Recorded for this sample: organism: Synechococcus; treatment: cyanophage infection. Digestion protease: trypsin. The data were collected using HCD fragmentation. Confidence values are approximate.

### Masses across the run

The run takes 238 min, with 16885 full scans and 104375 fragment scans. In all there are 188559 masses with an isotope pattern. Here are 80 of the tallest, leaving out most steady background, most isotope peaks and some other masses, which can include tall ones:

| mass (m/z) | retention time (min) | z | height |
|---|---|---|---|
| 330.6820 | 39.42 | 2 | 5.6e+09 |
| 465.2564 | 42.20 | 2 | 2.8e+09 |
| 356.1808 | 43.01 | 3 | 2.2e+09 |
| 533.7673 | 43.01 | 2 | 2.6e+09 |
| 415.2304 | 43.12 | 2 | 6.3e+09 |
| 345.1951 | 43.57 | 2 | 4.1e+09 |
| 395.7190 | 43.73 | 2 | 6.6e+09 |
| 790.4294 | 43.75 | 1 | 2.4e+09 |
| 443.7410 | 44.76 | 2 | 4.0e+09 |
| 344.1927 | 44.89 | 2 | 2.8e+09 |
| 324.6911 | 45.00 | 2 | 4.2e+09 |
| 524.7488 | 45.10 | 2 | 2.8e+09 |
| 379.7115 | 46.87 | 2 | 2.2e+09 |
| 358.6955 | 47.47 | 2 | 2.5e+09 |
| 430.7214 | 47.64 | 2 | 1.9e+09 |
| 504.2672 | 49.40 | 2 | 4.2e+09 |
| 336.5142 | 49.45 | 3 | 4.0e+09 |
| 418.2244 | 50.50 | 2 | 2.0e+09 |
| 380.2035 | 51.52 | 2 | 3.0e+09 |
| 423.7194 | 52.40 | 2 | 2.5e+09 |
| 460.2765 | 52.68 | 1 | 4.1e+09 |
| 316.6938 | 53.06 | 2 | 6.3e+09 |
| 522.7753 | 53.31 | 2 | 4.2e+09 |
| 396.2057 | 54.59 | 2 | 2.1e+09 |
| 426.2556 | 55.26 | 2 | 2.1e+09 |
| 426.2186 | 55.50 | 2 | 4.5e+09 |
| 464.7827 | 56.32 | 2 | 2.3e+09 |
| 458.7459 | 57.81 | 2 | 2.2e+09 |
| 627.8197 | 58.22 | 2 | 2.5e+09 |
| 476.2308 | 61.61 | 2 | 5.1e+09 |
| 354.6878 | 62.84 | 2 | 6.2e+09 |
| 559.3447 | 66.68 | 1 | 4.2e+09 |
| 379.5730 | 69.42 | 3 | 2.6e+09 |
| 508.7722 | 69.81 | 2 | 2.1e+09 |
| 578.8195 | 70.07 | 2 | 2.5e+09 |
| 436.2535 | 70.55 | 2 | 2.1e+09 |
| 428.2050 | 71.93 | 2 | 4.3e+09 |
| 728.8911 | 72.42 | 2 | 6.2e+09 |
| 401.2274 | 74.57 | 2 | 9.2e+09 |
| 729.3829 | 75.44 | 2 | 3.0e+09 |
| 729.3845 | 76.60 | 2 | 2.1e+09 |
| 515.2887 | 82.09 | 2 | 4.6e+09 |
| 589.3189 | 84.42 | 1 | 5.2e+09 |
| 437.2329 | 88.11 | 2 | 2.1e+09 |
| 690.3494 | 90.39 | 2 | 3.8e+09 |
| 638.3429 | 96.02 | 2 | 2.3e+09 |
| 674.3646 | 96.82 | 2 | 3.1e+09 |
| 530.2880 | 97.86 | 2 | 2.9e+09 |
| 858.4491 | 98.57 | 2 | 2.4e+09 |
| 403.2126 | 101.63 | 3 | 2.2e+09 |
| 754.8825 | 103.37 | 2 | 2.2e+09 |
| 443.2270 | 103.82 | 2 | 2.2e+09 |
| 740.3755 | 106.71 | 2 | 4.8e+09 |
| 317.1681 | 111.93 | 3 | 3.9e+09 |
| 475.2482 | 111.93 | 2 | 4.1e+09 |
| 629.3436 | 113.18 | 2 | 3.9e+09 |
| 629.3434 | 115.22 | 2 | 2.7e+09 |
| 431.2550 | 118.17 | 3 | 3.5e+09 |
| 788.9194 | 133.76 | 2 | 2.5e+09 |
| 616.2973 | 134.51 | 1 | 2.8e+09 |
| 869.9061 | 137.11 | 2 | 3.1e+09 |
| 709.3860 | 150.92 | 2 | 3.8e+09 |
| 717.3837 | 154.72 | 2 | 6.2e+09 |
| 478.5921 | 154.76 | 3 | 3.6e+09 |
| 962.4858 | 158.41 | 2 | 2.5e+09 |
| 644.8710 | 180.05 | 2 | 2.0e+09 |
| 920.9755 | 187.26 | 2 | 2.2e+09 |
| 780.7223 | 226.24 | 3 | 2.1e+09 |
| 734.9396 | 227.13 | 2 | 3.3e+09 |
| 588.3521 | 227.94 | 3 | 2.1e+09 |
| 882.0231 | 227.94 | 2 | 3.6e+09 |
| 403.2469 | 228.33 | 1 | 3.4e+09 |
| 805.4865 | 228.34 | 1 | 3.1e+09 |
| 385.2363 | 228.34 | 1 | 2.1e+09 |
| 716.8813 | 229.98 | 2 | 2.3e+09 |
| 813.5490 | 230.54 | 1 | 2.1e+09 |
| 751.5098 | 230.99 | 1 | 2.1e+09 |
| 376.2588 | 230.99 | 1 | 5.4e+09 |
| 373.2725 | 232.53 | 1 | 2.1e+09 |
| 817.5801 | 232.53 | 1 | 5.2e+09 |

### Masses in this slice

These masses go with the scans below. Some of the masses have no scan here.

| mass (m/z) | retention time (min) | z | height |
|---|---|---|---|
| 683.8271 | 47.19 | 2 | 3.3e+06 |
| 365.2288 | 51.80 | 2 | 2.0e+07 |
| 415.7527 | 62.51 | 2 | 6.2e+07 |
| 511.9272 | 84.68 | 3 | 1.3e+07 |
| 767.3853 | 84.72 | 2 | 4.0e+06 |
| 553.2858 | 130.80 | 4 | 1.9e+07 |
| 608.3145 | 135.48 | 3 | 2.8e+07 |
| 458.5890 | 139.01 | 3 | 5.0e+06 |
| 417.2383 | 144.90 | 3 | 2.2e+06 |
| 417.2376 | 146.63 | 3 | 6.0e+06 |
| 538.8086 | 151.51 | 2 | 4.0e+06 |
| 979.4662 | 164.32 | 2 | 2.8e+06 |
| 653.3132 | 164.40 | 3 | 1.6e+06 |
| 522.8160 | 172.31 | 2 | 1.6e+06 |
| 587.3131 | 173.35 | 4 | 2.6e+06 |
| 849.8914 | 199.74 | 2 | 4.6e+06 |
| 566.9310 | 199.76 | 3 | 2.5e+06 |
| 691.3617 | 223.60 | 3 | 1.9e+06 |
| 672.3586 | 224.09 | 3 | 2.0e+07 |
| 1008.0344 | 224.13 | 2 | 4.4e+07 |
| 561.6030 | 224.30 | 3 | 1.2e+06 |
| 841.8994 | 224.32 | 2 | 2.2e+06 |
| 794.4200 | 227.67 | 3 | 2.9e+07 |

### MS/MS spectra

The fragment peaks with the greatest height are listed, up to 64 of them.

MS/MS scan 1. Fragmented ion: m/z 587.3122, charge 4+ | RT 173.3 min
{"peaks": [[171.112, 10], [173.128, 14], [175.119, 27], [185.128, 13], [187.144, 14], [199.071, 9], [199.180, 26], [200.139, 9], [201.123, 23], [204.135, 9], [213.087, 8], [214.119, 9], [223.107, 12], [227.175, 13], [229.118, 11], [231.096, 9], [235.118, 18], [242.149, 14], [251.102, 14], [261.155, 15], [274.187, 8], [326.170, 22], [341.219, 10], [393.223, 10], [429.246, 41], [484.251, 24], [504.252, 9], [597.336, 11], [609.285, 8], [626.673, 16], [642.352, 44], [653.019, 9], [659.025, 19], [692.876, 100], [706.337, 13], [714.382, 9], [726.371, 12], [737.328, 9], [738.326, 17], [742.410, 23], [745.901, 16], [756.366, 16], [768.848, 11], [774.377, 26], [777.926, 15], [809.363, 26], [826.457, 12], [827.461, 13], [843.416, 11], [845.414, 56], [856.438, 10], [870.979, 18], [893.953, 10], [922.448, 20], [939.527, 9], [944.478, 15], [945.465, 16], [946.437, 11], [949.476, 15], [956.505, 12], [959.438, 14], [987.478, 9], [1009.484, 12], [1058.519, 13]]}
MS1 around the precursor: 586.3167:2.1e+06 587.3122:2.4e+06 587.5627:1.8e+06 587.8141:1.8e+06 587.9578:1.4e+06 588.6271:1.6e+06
Peaks accounted for: 204.135 y2; 261.155 y3; 429.246 y5; 642.352 y12^2; 692.876 y13^2; 742.410 y14^2; 777.926 y15^2; 827.461 y16^2; 870.979 y17^2; 626.673 y18^3; 659.025 y19^3; 774.377 b7-H2O; 845.414 b8-H2O; 944.478 b9-H2O; 893.953 b16-H2O^2; 231.096 a2
Sequence: EEIPHSVAVTIDRVEELPAGGK [0.99]

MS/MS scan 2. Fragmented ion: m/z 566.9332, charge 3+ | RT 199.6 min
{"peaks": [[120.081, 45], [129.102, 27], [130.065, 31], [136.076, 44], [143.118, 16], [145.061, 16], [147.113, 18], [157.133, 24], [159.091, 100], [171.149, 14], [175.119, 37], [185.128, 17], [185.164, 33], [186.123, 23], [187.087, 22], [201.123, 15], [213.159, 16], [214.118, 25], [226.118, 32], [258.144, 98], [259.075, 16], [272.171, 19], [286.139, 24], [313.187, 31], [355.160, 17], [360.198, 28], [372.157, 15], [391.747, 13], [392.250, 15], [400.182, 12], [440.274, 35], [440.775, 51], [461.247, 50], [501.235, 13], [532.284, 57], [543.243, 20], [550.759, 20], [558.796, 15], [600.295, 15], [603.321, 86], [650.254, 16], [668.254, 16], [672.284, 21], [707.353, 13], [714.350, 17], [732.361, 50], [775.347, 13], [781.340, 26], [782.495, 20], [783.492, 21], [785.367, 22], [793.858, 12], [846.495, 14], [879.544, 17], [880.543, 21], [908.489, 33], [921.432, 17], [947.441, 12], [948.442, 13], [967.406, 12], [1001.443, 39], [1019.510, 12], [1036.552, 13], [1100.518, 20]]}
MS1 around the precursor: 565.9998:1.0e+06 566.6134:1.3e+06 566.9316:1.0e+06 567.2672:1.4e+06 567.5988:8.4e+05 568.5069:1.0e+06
Peaks accounted for: 175.119 y1; 360.198 y3; 461.247 y4; 532.284 y5; 603.321 y6; 732.361 y7; 785.367 y13^2; 668.254 b5; 781.340 b6; 967.406 b7; 714.350 y7-H2O; 259.075 b2-H2O; 372.157 b3-H2O; 650.254 b5-H2O; 136.076 imm. Y; 159.091 imm. W
Sequence: EM(ox)IYDLWEAATGQR [0.99]

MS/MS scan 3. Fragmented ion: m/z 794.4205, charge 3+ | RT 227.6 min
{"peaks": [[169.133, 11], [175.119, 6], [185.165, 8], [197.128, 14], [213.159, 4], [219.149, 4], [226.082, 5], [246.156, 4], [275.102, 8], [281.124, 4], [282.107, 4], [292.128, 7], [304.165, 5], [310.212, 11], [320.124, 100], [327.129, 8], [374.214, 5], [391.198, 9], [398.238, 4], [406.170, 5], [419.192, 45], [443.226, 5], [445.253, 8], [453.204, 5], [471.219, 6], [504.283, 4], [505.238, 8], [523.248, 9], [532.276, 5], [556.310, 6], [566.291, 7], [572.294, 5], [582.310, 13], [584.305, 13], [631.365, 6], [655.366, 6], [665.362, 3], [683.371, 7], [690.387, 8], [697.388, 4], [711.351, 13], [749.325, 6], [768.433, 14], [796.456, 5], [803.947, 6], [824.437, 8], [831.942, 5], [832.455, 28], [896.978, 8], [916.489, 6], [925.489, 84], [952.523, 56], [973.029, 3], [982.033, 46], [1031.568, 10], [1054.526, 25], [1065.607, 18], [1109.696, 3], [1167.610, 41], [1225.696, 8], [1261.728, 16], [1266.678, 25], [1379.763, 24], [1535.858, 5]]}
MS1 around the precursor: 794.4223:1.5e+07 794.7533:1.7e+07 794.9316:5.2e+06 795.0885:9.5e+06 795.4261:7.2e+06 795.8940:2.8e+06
Peaks accounted for: 175.119 y1; 246.156 y2; 374.214 y3; 445.253 y4; 582.310 y5; 711.351 y6; 824.437 y7; 925.489 y8; 1054.526 y9; 1167.610 y10; 584.305 y10^2; 1266.678 y11; 1379.763 y12; 690.387 y12^2; 1535.858 y14; 768.433 y14^2; 803.947 y15^2; 832.455 y16^2; 896.978 y17^2; 982.033 y19^2; 1031.568 y20^2; 320.124 b3; 419.192 b4; 532.276 b5; 916.489 y18-H2O^2; 973.029 y19-H2O^2; 292.128 a3; 391.198 a4; 504.283 a5; 185.165 internal-VI-CO; 213.159 internal-VI; 304.165 internal-GFV
Sequence: DGFVIGEGAGVLVLETLEHAQAR [0.99]

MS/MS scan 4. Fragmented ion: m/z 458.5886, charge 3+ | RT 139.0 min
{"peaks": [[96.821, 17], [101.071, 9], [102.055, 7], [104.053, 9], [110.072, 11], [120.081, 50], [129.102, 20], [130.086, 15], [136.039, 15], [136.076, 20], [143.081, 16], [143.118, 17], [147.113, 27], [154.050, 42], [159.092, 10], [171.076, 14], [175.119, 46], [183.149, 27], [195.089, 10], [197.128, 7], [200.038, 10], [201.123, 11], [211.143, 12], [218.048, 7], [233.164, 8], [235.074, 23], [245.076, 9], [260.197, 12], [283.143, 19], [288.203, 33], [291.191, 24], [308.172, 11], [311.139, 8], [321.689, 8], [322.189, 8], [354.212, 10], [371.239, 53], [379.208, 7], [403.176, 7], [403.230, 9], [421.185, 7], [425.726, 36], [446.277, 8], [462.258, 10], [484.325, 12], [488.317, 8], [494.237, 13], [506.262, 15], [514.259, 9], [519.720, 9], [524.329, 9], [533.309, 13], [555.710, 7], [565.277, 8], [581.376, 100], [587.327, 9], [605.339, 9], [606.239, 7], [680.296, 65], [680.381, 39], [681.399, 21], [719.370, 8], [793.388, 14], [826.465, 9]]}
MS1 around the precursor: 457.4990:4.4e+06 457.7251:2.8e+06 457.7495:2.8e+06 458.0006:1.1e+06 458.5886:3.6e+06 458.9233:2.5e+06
Peaks accounted for: 175.119 y1; 371.239 y3; 484.325 y4; 581.376 y5; 291.191 y5^2; 195.089 b2; 308.172 b3; 379.208 b4; 494.237 b5; 565.277 b6; 283.143 b6^2; 680.296 b7; 793.388 b8; 354.212 y3-NH3; 110.072 imm. H
Sequence: HGLADADLPLPVR [0.99]

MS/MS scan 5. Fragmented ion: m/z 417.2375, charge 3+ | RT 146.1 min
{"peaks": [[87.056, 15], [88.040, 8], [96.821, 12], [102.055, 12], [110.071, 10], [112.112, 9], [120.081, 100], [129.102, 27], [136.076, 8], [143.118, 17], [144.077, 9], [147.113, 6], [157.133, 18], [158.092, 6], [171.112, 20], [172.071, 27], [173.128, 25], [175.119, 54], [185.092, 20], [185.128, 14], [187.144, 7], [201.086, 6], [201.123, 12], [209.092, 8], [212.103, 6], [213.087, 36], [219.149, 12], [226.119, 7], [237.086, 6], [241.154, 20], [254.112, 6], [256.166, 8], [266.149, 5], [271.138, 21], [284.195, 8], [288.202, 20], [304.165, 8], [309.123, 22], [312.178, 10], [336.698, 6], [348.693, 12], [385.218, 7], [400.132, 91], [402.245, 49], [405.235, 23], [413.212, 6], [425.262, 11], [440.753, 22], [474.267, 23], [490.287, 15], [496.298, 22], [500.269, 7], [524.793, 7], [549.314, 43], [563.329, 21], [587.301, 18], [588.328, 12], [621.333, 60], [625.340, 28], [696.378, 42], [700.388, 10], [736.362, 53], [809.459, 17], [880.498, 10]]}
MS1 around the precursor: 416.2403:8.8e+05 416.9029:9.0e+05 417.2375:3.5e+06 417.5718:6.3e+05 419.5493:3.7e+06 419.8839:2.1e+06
Peaks accounted for: 175.119 y1; 312.178 y2; 425.262 y3; 496.298 y4; 625.340 y5; 696.378 y6; 348.693 y6^2; 809.459 y7; 405.235 y7^2; 880.498 y8; 440.753 y8^2; 490.287 y9^2; 172.071 b2; 271.138 b3; 158.092 y1-NH3; 254.112 b3-NH3; 87.056 a1; 144.077 a2; 256.166 internal-GVV; 284.195 internal-VAL; 102.055 imm. E; 110.071 imm. H
Sequence: NGVVALAEALHR [0.99]

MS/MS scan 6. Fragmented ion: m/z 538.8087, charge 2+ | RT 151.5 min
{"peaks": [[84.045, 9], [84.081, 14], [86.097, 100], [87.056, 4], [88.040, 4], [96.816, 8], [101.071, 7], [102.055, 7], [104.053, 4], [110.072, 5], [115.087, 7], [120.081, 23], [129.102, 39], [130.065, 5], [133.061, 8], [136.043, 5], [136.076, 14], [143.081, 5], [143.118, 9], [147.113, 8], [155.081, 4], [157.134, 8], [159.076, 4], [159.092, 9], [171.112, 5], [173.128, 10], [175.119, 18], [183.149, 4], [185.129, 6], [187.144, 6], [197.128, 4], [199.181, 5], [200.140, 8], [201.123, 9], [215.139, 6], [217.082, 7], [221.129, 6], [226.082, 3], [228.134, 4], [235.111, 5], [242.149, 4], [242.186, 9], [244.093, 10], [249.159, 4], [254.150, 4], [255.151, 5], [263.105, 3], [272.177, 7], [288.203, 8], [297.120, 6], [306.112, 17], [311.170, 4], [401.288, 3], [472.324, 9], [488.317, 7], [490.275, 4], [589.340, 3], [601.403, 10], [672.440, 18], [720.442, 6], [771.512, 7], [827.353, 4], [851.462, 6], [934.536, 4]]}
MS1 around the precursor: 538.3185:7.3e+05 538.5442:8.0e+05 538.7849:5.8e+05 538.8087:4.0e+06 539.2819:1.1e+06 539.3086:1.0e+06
Peaks accounted for: 175.119 y1; 288.203 y2; 401.288 y3; 488.317 y4; 601.403 y5; 672.440 y6; 771.512 y7; 934.536 y8; 143.081 b2; 306.112 b3; 115.087 a2; 86.097 imm. L/I; 104.053 imm. M
Sequence: AAM(diox)VALSLLR [0.90]

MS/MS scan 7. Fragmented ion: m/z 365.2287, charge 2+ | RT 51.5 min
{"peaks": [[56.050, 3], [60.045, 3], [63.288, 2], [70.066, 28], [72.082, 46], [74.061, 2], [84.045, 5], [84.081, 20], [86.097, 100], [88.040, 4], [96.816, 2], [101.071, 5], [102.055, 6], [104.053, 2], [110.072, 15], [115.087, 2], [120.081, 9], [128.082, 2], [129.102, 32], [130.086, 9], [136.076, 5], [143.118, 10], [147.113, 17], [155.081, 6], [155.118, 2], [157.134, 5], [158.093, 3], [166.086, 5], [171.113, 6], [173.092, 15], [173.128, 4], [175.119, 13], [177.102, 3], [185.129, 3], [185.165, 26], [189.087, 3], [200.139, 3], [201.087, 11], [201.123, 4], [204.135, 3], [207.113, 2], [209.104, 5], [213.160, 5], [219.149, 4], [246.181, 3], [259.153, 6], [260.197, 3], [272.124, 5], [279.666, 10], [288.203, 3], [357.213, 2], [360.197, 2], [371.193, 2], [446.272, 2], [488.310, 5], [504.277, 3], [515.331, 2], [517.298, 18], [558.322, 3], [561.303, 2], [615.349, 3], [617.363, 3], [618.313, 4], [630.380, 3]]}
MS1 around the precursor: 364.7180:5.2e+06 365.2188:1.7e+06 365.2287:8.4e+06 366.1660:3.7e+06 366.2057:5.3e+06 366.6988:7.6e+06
Peaks accounted for: 147.113 y1; 246.181 y2; 517.298 y5; 259.153 y5^2; 630.380 y6; 213.160 b2; 129.102 y1-H2O; 130.086 y1-NH3; 185.165 a2; 272.124 internal-PSS; 371.193 internal-PSSV; 60.045 imm. S; 70.066 imm. P; 72.082 imm. V; 84.081 imm. K-NH3; 86.097 imm. L/I
Sequence: VLPSSVK [0.75]

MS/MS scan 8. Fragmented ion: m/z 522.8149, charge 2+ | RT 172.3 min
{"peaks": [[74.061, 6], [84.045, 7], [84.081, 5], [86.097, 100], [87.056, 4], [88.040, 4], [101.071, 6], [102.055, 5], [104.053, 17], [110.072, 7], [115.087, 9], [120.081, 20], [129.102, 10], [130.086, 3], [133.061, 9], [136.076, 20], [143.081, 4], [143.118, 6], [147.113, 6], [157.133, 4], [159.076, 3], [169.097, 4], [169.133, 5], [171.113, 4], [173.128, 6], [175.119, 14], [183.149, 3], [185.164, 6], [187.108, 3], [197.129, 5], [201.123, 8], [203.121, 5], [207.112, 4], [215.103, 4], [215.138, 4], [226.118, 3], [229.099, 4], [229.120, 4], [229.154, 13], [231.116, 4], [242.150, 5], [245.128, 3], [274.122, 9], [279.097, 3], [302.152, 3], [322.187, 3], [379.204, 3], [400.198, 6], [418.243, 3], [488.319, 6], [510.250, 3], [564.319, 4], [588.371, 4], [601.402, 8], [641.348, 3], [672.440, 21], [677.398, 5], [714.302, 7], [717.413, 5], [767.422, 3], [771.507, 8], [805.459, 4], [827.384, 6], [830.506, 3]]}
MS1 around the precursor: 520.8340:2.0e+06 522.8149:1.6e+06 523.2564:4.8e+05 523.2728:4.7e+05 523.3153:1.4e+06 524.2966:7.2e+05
Compared with scan 6, this peptide measures about 31.99 Da lighter. Shared peaks include that scan's b2, y1, y4, y5, y6 and y7. Shifted by that mass: that scan's b3 to 274.122.
Peaks accounted for: 175.119 y1; 488.319 y4; 601.402 y5; 672.440 y6; 771.507 y7; 143.081 b2; 274.122 b3; 115.087 a2; 143.118 internal-VA-CO; 171.113 internal-VA; 173.128 internal-LS-CO; 201.123 internal-LS; 203.121 internal-MV-CO; 231.116 internal-MV; 302.152 internal-AMV; 86.097 imm. L/I; 104.053 imm. M
Sequence: AAMVALSLLR [0.99]

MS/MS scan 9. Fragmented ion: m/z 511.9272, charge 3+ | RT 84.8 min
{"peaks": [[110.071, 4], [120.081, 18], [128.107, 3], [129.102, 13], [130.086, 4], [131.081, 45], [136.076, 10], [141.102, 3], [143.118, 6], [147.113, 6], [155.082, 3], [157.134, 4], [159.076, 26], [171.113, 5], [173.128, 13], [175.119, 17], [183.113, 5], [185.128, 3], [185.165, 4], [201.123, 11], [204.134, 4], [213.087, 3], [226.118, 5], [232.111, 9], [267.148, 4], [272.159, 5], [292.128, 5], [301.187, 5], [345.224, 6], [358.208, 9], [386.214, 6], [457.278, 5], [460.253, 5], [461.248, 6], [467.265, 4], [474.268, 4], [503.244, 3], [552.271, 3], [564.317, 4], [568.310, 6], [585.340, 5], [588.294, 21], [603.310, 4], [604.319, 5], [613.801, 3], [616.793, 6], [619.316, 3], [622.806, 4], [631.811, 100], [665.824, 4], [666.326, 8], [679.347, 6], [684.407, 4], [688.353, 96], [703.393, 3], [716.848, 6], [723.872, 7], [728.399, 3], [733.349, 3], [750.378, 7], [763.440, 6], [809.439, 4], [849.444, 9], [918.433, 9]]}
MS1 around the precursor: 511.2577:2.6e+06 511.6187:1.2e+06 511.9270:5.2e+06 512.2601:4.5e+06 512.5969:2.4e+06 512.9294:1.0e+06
Peaks accounted for: 175.119 y1; 345.224 y3; 474.268 y4; 603.310 y5; 918.433 y8; 588.294 y10^2; 631.811 y11^2; 688.353 y12^2; 723.872 y13^2; 159.076 b2; 272.159 b3; 622.806 y11-H2O^2; 679.347 y12-H2O^2; 131.081 a2; 143.118 internal-AV-CO; 157.134 internal-AL-CO; 171.113 internal-AV; 173.128 internal-LS-CO; 183.113 internal-LS-H2O; 185.128 internal-AL; 201.123 internal-LS
Sequence: SALSTRPSMEEAVR [0.99]

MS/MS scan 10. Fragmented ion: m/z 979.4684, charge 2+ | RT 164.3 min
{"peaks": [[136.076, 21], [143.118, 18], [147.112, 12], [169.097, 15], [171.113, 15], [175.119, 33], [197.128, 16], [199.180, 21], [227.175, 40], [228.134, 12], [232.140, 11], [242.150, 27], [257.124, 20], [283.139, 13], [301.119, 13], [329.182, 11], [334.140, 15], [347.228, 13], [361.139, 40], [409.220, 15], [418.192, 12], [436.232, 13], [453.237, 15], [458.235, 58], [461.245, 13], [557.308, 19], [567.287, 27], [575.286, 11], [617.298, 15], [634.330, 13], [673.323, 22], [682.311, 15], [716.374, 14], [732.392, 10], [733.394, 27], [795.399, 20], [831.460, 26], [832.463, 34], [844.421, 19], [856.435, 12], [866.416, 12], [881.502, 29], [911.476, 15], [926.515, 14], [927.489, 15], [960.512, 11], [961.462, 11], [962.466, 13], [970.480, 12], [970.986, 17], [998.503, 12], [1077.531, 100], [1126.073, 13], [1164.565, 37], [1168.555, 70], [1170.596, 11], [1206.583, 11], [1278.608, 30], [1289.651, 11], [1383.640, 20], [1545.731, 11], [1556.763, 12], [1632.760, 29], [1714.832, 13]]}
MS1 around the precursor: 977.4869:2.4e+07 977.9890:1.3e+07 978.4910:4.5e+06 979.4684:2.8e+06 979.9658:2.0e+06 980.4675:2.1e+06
Peaks accounted for: 175.119 y1; 232.140 y2; 458.235 y4; 557.308 y5; 911.476 y8; 1168.555 y10; 1383.640 y12; 334.140 b3; 575.286 b5; 1278.608 y11-H2O; 329.182 internal-LQS
Sequence: ADFLQSQPC(cam)PAWVPEGR [0.99]
Further peaks fit a co-eluting peptide: GQALVQQMAAAEQQSIGDN [z=2] - 257.124 b3; 418.192 y4; 856.435 b8; 998.503 b10

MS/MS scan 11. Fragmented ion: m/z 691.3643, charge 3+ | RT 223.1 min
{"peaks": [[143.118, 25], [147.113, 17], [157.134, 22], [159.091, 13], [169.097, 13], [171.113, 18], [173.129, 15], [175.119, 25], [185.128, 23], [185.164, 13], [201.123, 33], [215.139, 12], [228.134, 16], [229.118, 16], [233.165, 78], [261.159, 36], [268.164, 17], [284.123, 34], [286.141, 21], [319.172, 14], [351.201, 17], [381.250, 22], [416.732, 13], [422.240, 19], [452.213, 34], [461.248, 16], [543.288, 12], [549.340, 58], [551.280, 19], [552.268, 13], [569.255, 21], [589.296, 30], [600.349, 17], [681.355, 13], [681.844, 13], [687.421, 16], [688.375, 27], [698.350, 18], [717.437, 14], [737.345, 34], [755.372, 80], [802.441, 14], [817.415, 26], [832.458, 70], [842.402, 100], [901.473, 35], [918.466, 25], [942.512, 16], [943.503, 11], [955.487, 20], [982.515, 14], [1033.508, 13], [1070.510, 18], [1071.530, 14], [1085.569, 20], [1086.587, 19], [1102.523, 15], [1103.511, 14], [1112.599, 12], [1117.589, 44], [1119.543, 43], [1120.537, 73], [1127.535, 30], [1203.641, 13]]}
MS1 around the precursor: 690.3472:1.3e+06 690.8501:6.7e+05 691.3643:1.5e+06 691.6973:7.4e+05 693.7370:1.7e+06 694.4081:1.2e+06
Peaks accounted for: 147.113 y1; 351.201 y3; 422.240 y4; 551.280 y5; 698.350 y6; 755.372 y7; 842.402 y8; 955.487 y9; 1070.510 y10; 1127.535 y11; 171.113 b1; 268.164 b2; 381.250 b3; 549.340 b5; 717.437 b7; 832.458 b8; 1117.589 b11; 143.118 a1; 284.123 internal-PAD; 286.141 internal-DLG; 452.213 internal-PAPAD; 569.255 internal-PADLGD
Sequence: (cam)-IPIPAPADLGDLSGFEAGFK [0.90]

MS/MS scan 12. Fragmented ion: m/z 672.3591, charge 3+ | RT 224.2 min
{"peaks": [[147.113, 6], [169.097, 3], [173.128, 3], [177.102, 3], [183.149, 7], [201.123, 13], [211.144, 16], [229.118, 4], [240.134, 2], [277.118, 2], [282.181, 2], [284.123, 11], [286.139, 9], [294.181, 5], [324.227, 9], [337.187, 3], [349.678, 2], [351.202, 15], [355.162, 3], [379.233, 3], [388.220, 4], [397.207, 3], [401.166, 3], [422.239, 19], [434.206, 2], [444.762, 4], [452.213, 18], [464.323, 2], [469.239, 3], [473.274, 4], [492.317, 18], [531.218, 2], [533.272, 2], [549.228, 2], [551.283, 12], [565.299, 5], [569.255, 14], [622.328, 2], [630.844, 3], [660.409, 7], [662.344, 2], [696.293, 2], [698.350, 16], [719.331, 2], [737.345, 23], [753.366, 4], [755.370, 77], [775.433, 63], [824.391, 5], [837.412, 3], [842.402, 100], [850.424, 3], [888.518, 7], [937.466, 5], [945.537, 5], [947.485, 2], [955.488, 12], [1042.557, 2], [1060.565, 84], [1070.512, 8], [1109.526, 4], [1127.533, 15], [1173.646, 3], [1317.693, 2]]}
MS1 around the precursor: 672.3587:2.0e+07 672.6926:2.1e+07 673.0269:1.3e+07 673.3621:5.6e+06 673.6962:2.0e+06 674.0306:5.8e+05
Against scan 11, the neutral mass is about 57.02 Da lighter. The peaks in common include scan 11's y4, y5, y6, y7, y8, y9, y10 and y11. Shifted by that mass: scan 11's b2 to 211.144, b3 to 324.227, b5 to 492.317, b7 to 660.409, b8 to 775.433.
Peaks accounted for: 147.113 y1; 294.181 y2; 351.202 y3; 422.239 y4; 551.283 y5; 698.350 y6; 349.678 y6^2; 755.370 y7; 842.402 y8; 955.488 y9; 1070.512 y10; 1127.533 y11; 211.144 b2; 324.227 b3; 492.317 b5; 660.409 b7; 775.433 b8; 888.518 b9; 945.537 b10; 1060.565 b11; 1173.646 b12; 1317.693 b14; 533.272 y5-H2O; 824.391 y8-H2O; 469.239 y9-H2O^2; 1109.526 y11-H2O; 753.366 y15-H2O^2; 837.412 y17-H2O^2; 1042.557 b11-H2O; 183.149 a2; 464.323 a5; 169.097 internal-PA; 173.128 internal-LS-CO; 201.123 internal-LS; 229.118 internal-DL; 240.134 internal-APA; 277.118 internal-FE; 282.181 internal-IPA; 284.123 internal-PAD; 286.139 internal-DLG; 337.187 internal-PAPA; 355.162 internal-APAD; 379.233 internal-PIPA; 397.207 internal-PADL; 401.166 internal-DLGD; 452.213 internal-PAPAD; 565.299 internal-PAPADL; 569.255 internal-PADLGD
Sequence: IPIPAPADLGDLSGFEAGFK [0.90]

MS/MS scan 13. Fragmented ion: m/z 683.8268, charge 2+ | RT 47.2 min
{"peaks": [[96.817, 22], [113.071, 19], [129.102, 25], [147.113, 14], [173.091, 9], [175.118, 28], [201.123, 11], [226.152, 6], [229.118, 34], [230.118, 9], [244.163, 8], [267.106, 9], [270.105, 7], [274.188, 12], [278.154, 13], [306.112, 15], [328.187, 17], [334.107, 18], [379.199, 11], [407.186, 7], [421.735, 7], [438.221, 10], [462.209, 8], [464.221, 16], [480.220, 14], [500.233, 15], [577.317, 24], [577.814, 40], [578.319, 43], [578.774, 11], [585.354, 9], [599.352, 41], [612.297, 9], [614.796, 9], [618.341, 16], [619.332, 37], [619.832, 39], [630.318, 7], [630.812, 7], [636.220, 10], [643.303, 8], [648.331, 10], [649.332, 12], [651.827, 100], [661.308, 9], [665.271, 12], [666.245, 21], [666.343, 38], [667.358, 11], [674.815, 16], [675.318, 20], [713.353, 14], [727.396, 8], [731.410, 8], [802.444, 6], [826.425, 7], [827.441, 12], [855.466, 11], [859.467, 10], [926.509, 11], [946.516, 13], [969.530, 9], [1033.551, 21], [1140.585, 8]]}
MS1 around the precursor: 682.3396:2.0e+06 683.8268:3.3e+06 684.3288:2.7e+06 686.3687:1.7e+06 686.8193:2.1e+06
Peaks accounted for: nothing assigned
Sequence: unassigned

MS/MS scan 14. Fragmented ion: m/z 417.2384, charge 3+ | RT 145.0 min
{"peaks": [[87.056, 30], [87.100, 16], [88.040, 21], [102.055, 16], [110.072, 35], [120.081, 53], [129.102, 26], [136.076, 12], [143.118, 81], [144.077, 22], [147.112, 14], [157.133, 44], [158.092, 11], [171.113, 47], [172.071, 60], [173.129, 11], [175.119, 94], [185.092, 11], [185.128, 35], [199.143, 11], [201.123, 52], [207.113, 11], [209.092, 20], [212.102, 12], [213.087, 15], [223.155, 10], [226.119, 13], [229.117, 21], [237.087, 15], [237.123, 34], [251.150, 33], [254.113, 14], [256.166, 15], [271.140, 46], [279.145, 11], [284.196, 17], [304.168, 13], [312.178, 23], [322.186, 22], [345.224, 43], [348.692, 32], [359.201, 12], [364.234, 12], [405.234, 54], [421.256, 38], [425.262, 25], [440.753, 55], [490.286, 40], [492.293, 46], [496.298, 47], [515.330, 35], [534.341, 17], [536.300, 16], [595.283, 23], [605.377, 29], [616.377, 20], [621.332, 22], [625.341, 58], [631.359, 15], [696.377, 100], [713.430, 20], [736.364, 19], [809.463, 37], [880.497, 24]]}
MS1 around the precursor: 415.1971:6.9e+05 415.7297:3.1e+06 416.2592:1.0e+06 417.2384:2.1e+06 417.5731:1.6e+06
Same precursor as scan 5. Recurring here: that scan's y5, y6, y6^2, y7, y7^2, y8, y8^2 and y9^2.
Peaks accounted for: 175.119 y1; 312.178 y2; 425.262 y3; 496.298 y4; 625.341 y5; 696.377 y6; 348.692 y6^2; 809.463 y7; 405.234 y7^2; 880.497 y8; 440.753 y8^2; 490.286 y9^2; 172.071 b2; 271.140 b3; 158.092 y1-NH3; 304.168 y5-H2O^2; 254.113 b3-NH3; 87.056 a1; 144.077 a2; 143.118 internal-VA-CO; 157.133 internal-AL-CO; 171.113 internal-VA; 185.128 internal-AL; 199.143 internal-VV; 223.155 internal-LH-CO; 251.150 internal-LH; 256.166 internal-GVV; 284.196 internal-VAL; 322.186 internal-ALH; 102.055 imm. E; 110.072 imm. H
Sequence: NGVVALAEALHR [0.99]

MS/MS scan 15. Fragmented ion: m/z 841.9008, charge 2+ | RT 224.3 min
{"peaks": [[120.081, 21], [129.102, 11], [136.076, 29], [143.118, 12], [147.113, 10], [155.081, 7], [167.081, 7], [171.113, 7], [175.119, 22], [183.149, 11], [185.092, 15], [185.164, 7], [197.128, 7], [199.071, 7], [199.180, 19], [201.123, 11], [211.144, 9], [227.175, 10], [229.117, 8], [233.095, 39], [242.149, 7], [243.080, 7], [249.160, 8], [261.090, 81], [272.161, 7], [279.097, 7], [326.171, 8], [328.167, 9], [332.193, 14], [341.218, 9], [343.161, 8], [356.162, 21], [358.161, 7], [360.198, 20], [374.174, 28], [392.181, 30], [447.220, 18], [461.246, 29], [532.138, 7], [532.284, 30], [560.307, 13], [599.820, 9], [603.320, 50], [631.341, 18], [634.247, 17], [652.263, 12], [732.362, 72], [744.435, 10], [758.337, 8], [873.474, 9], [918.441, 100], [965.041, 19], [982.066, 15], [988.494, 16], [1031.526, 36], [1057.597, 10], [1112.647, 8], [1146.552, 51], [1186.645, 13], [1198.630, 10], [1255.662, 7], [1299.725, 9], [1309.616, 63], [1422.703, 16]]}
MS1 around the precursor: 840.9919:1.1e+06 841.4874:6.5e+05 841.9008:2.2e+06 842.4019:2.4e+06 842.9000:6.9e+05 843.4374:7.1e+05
Against scan 2, the neutral mass is about 15.99 Da lighter. Recurring here: scan 2's y1, y3, y4, y5, y6 and y7. Moved by the same mass: scan 2's b5 to 652.263.
Peaks accounted for: 175.119 y1; 360.198 y3; 461.246 y4; 532.284 y5; 603.320 y6; 732.362 y7; 918.441 y8; 1031.526 y9; 1146.552 y10; 1309.616 y11; 1422.703 y12; 261.090 b2; 374.174 b3; 652.263 b5; 243.080 b2-H2O; 356.162 b3-H2O; 634.247 b5-H2O; 233.095 a2; 201.123 internal-DL-CO; 229.117 internal-DL; 279.097 internal-YD; 392.181 internal-IYD; 136.076 imm. Y
Sequence: EMIYDLWEAATGQR [0.90]

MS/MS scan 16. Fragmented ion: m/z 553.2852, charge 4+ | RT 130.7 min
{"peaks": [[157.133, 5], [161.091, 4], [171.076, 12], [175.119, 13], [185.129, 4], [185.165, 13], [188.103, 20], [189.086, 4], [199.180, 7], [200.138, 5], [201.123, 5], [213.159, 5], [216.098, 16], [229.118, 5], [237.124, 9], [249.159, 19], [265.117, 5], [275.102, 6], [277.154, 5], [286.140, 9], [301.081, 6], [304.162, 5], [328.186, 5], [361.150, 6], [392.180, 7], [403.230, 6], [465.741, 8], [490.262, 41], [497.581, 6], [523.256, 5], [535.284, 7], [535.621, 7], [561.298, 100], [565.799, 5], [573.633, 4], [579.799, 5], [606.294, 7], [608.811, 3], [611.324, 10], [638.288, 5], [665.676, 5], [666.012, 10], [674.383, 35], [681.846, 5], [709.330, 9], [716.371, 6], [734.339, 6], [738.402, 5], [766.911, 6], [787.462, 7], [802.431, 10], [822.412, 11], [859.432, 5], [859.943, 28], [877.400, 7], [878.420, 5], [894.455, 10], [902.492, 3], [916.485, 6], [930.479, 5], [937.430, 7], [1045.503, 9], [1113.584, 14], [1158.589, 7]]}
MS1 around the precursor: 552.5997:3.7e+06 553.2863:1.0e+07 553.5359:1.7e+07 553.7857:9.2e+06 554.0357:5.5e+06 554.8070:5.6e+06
Peaks accounted for: 175.119 y1; 304.162 y2; 403.230 y3; 490.262 y4; 561.298 y5; 674.383 y6; 787.462 y7; 902.492 y8; 1113.584 y10; 738.402 y13^2; 766.911 y14^2; 802.431 y15^2; 535.284 y15^3; 859.943 y16^2; 573.633 y16^3; 916.485 y17^2; 611.324 y17^3; 665.676 y18^3; 216.098 b2; 237.124 y4-NH3^2; 361.150 b3-H2O; 188.103 a2; 157.133 internal-IA-CO; 185.129 internal-IA; 201.123 internal-ID-CO; 229.118 internal-ID; 249.159 internal-YI-CO; 265.117 internal-TY; 277.154 internal-YI; 392.180 internal-YID; 535.621 y15^3 iso1; 666.012 y18^3 iso1
Sequence: NTYIDAGPHKPNDLIASVER [0.99]

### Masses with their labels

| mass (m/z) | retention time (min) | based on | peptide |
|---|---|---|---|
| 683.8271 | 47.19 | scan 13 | unassigned |
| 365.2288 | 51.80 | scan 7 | VLPSSVK (uncertain) |
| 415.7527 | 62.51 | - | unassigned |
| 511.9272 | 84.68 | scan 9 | SALSTRPSMEEAVR |
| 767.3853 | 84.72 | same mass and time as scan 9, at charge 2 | SALSTRPSMEEAVR |
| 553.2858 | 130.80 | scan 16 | NTYIDAGPHKPNDLIASVER |
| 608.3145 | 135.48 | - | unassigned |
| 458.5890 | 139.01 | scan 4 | HGLADADLPLPVR |
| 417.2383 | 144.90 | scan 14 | NGVVALAEALHR |
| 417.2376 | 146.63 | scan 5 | NGVVALAEALHR |
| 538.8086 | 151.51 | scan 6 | AAM(diox)VALSLLR |
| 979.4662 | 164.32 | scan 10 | ADFLQSQPC(cam)PAWVPEGR |
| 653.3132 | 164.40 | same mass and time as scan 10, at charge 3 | ADFLQSQPC(cam)PAWVPEGR |
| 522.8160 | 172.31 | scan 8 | AAMVALSLLR |
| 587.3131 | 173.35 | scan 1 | EEIPHSVAVTIDRVEELPAGGK |
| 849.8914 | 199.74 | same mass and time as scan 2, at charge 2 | EM(ox)IYDLWEAATGQR |
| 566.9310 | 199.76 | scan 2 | EM(ox)IYDLWEAATGQR |
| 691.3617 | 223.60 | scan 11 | (cam)-IPIPAPADLGDLSGFEAGFK |
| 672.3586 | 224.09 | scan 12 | IPIPAPADLGDLSGFEAGFK |
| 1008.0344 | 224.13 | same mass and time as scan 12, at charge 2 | IPIPAPADLGDLSGFEAGFK |
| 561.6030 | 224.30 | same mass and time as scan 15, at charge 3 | EMIYDLWEAATGQR |
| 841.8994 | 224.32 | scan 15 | EMIYDLWEAATGQR |
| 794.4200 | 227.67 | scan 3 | DGFVIGEGAGVLVLETLEHAQAR |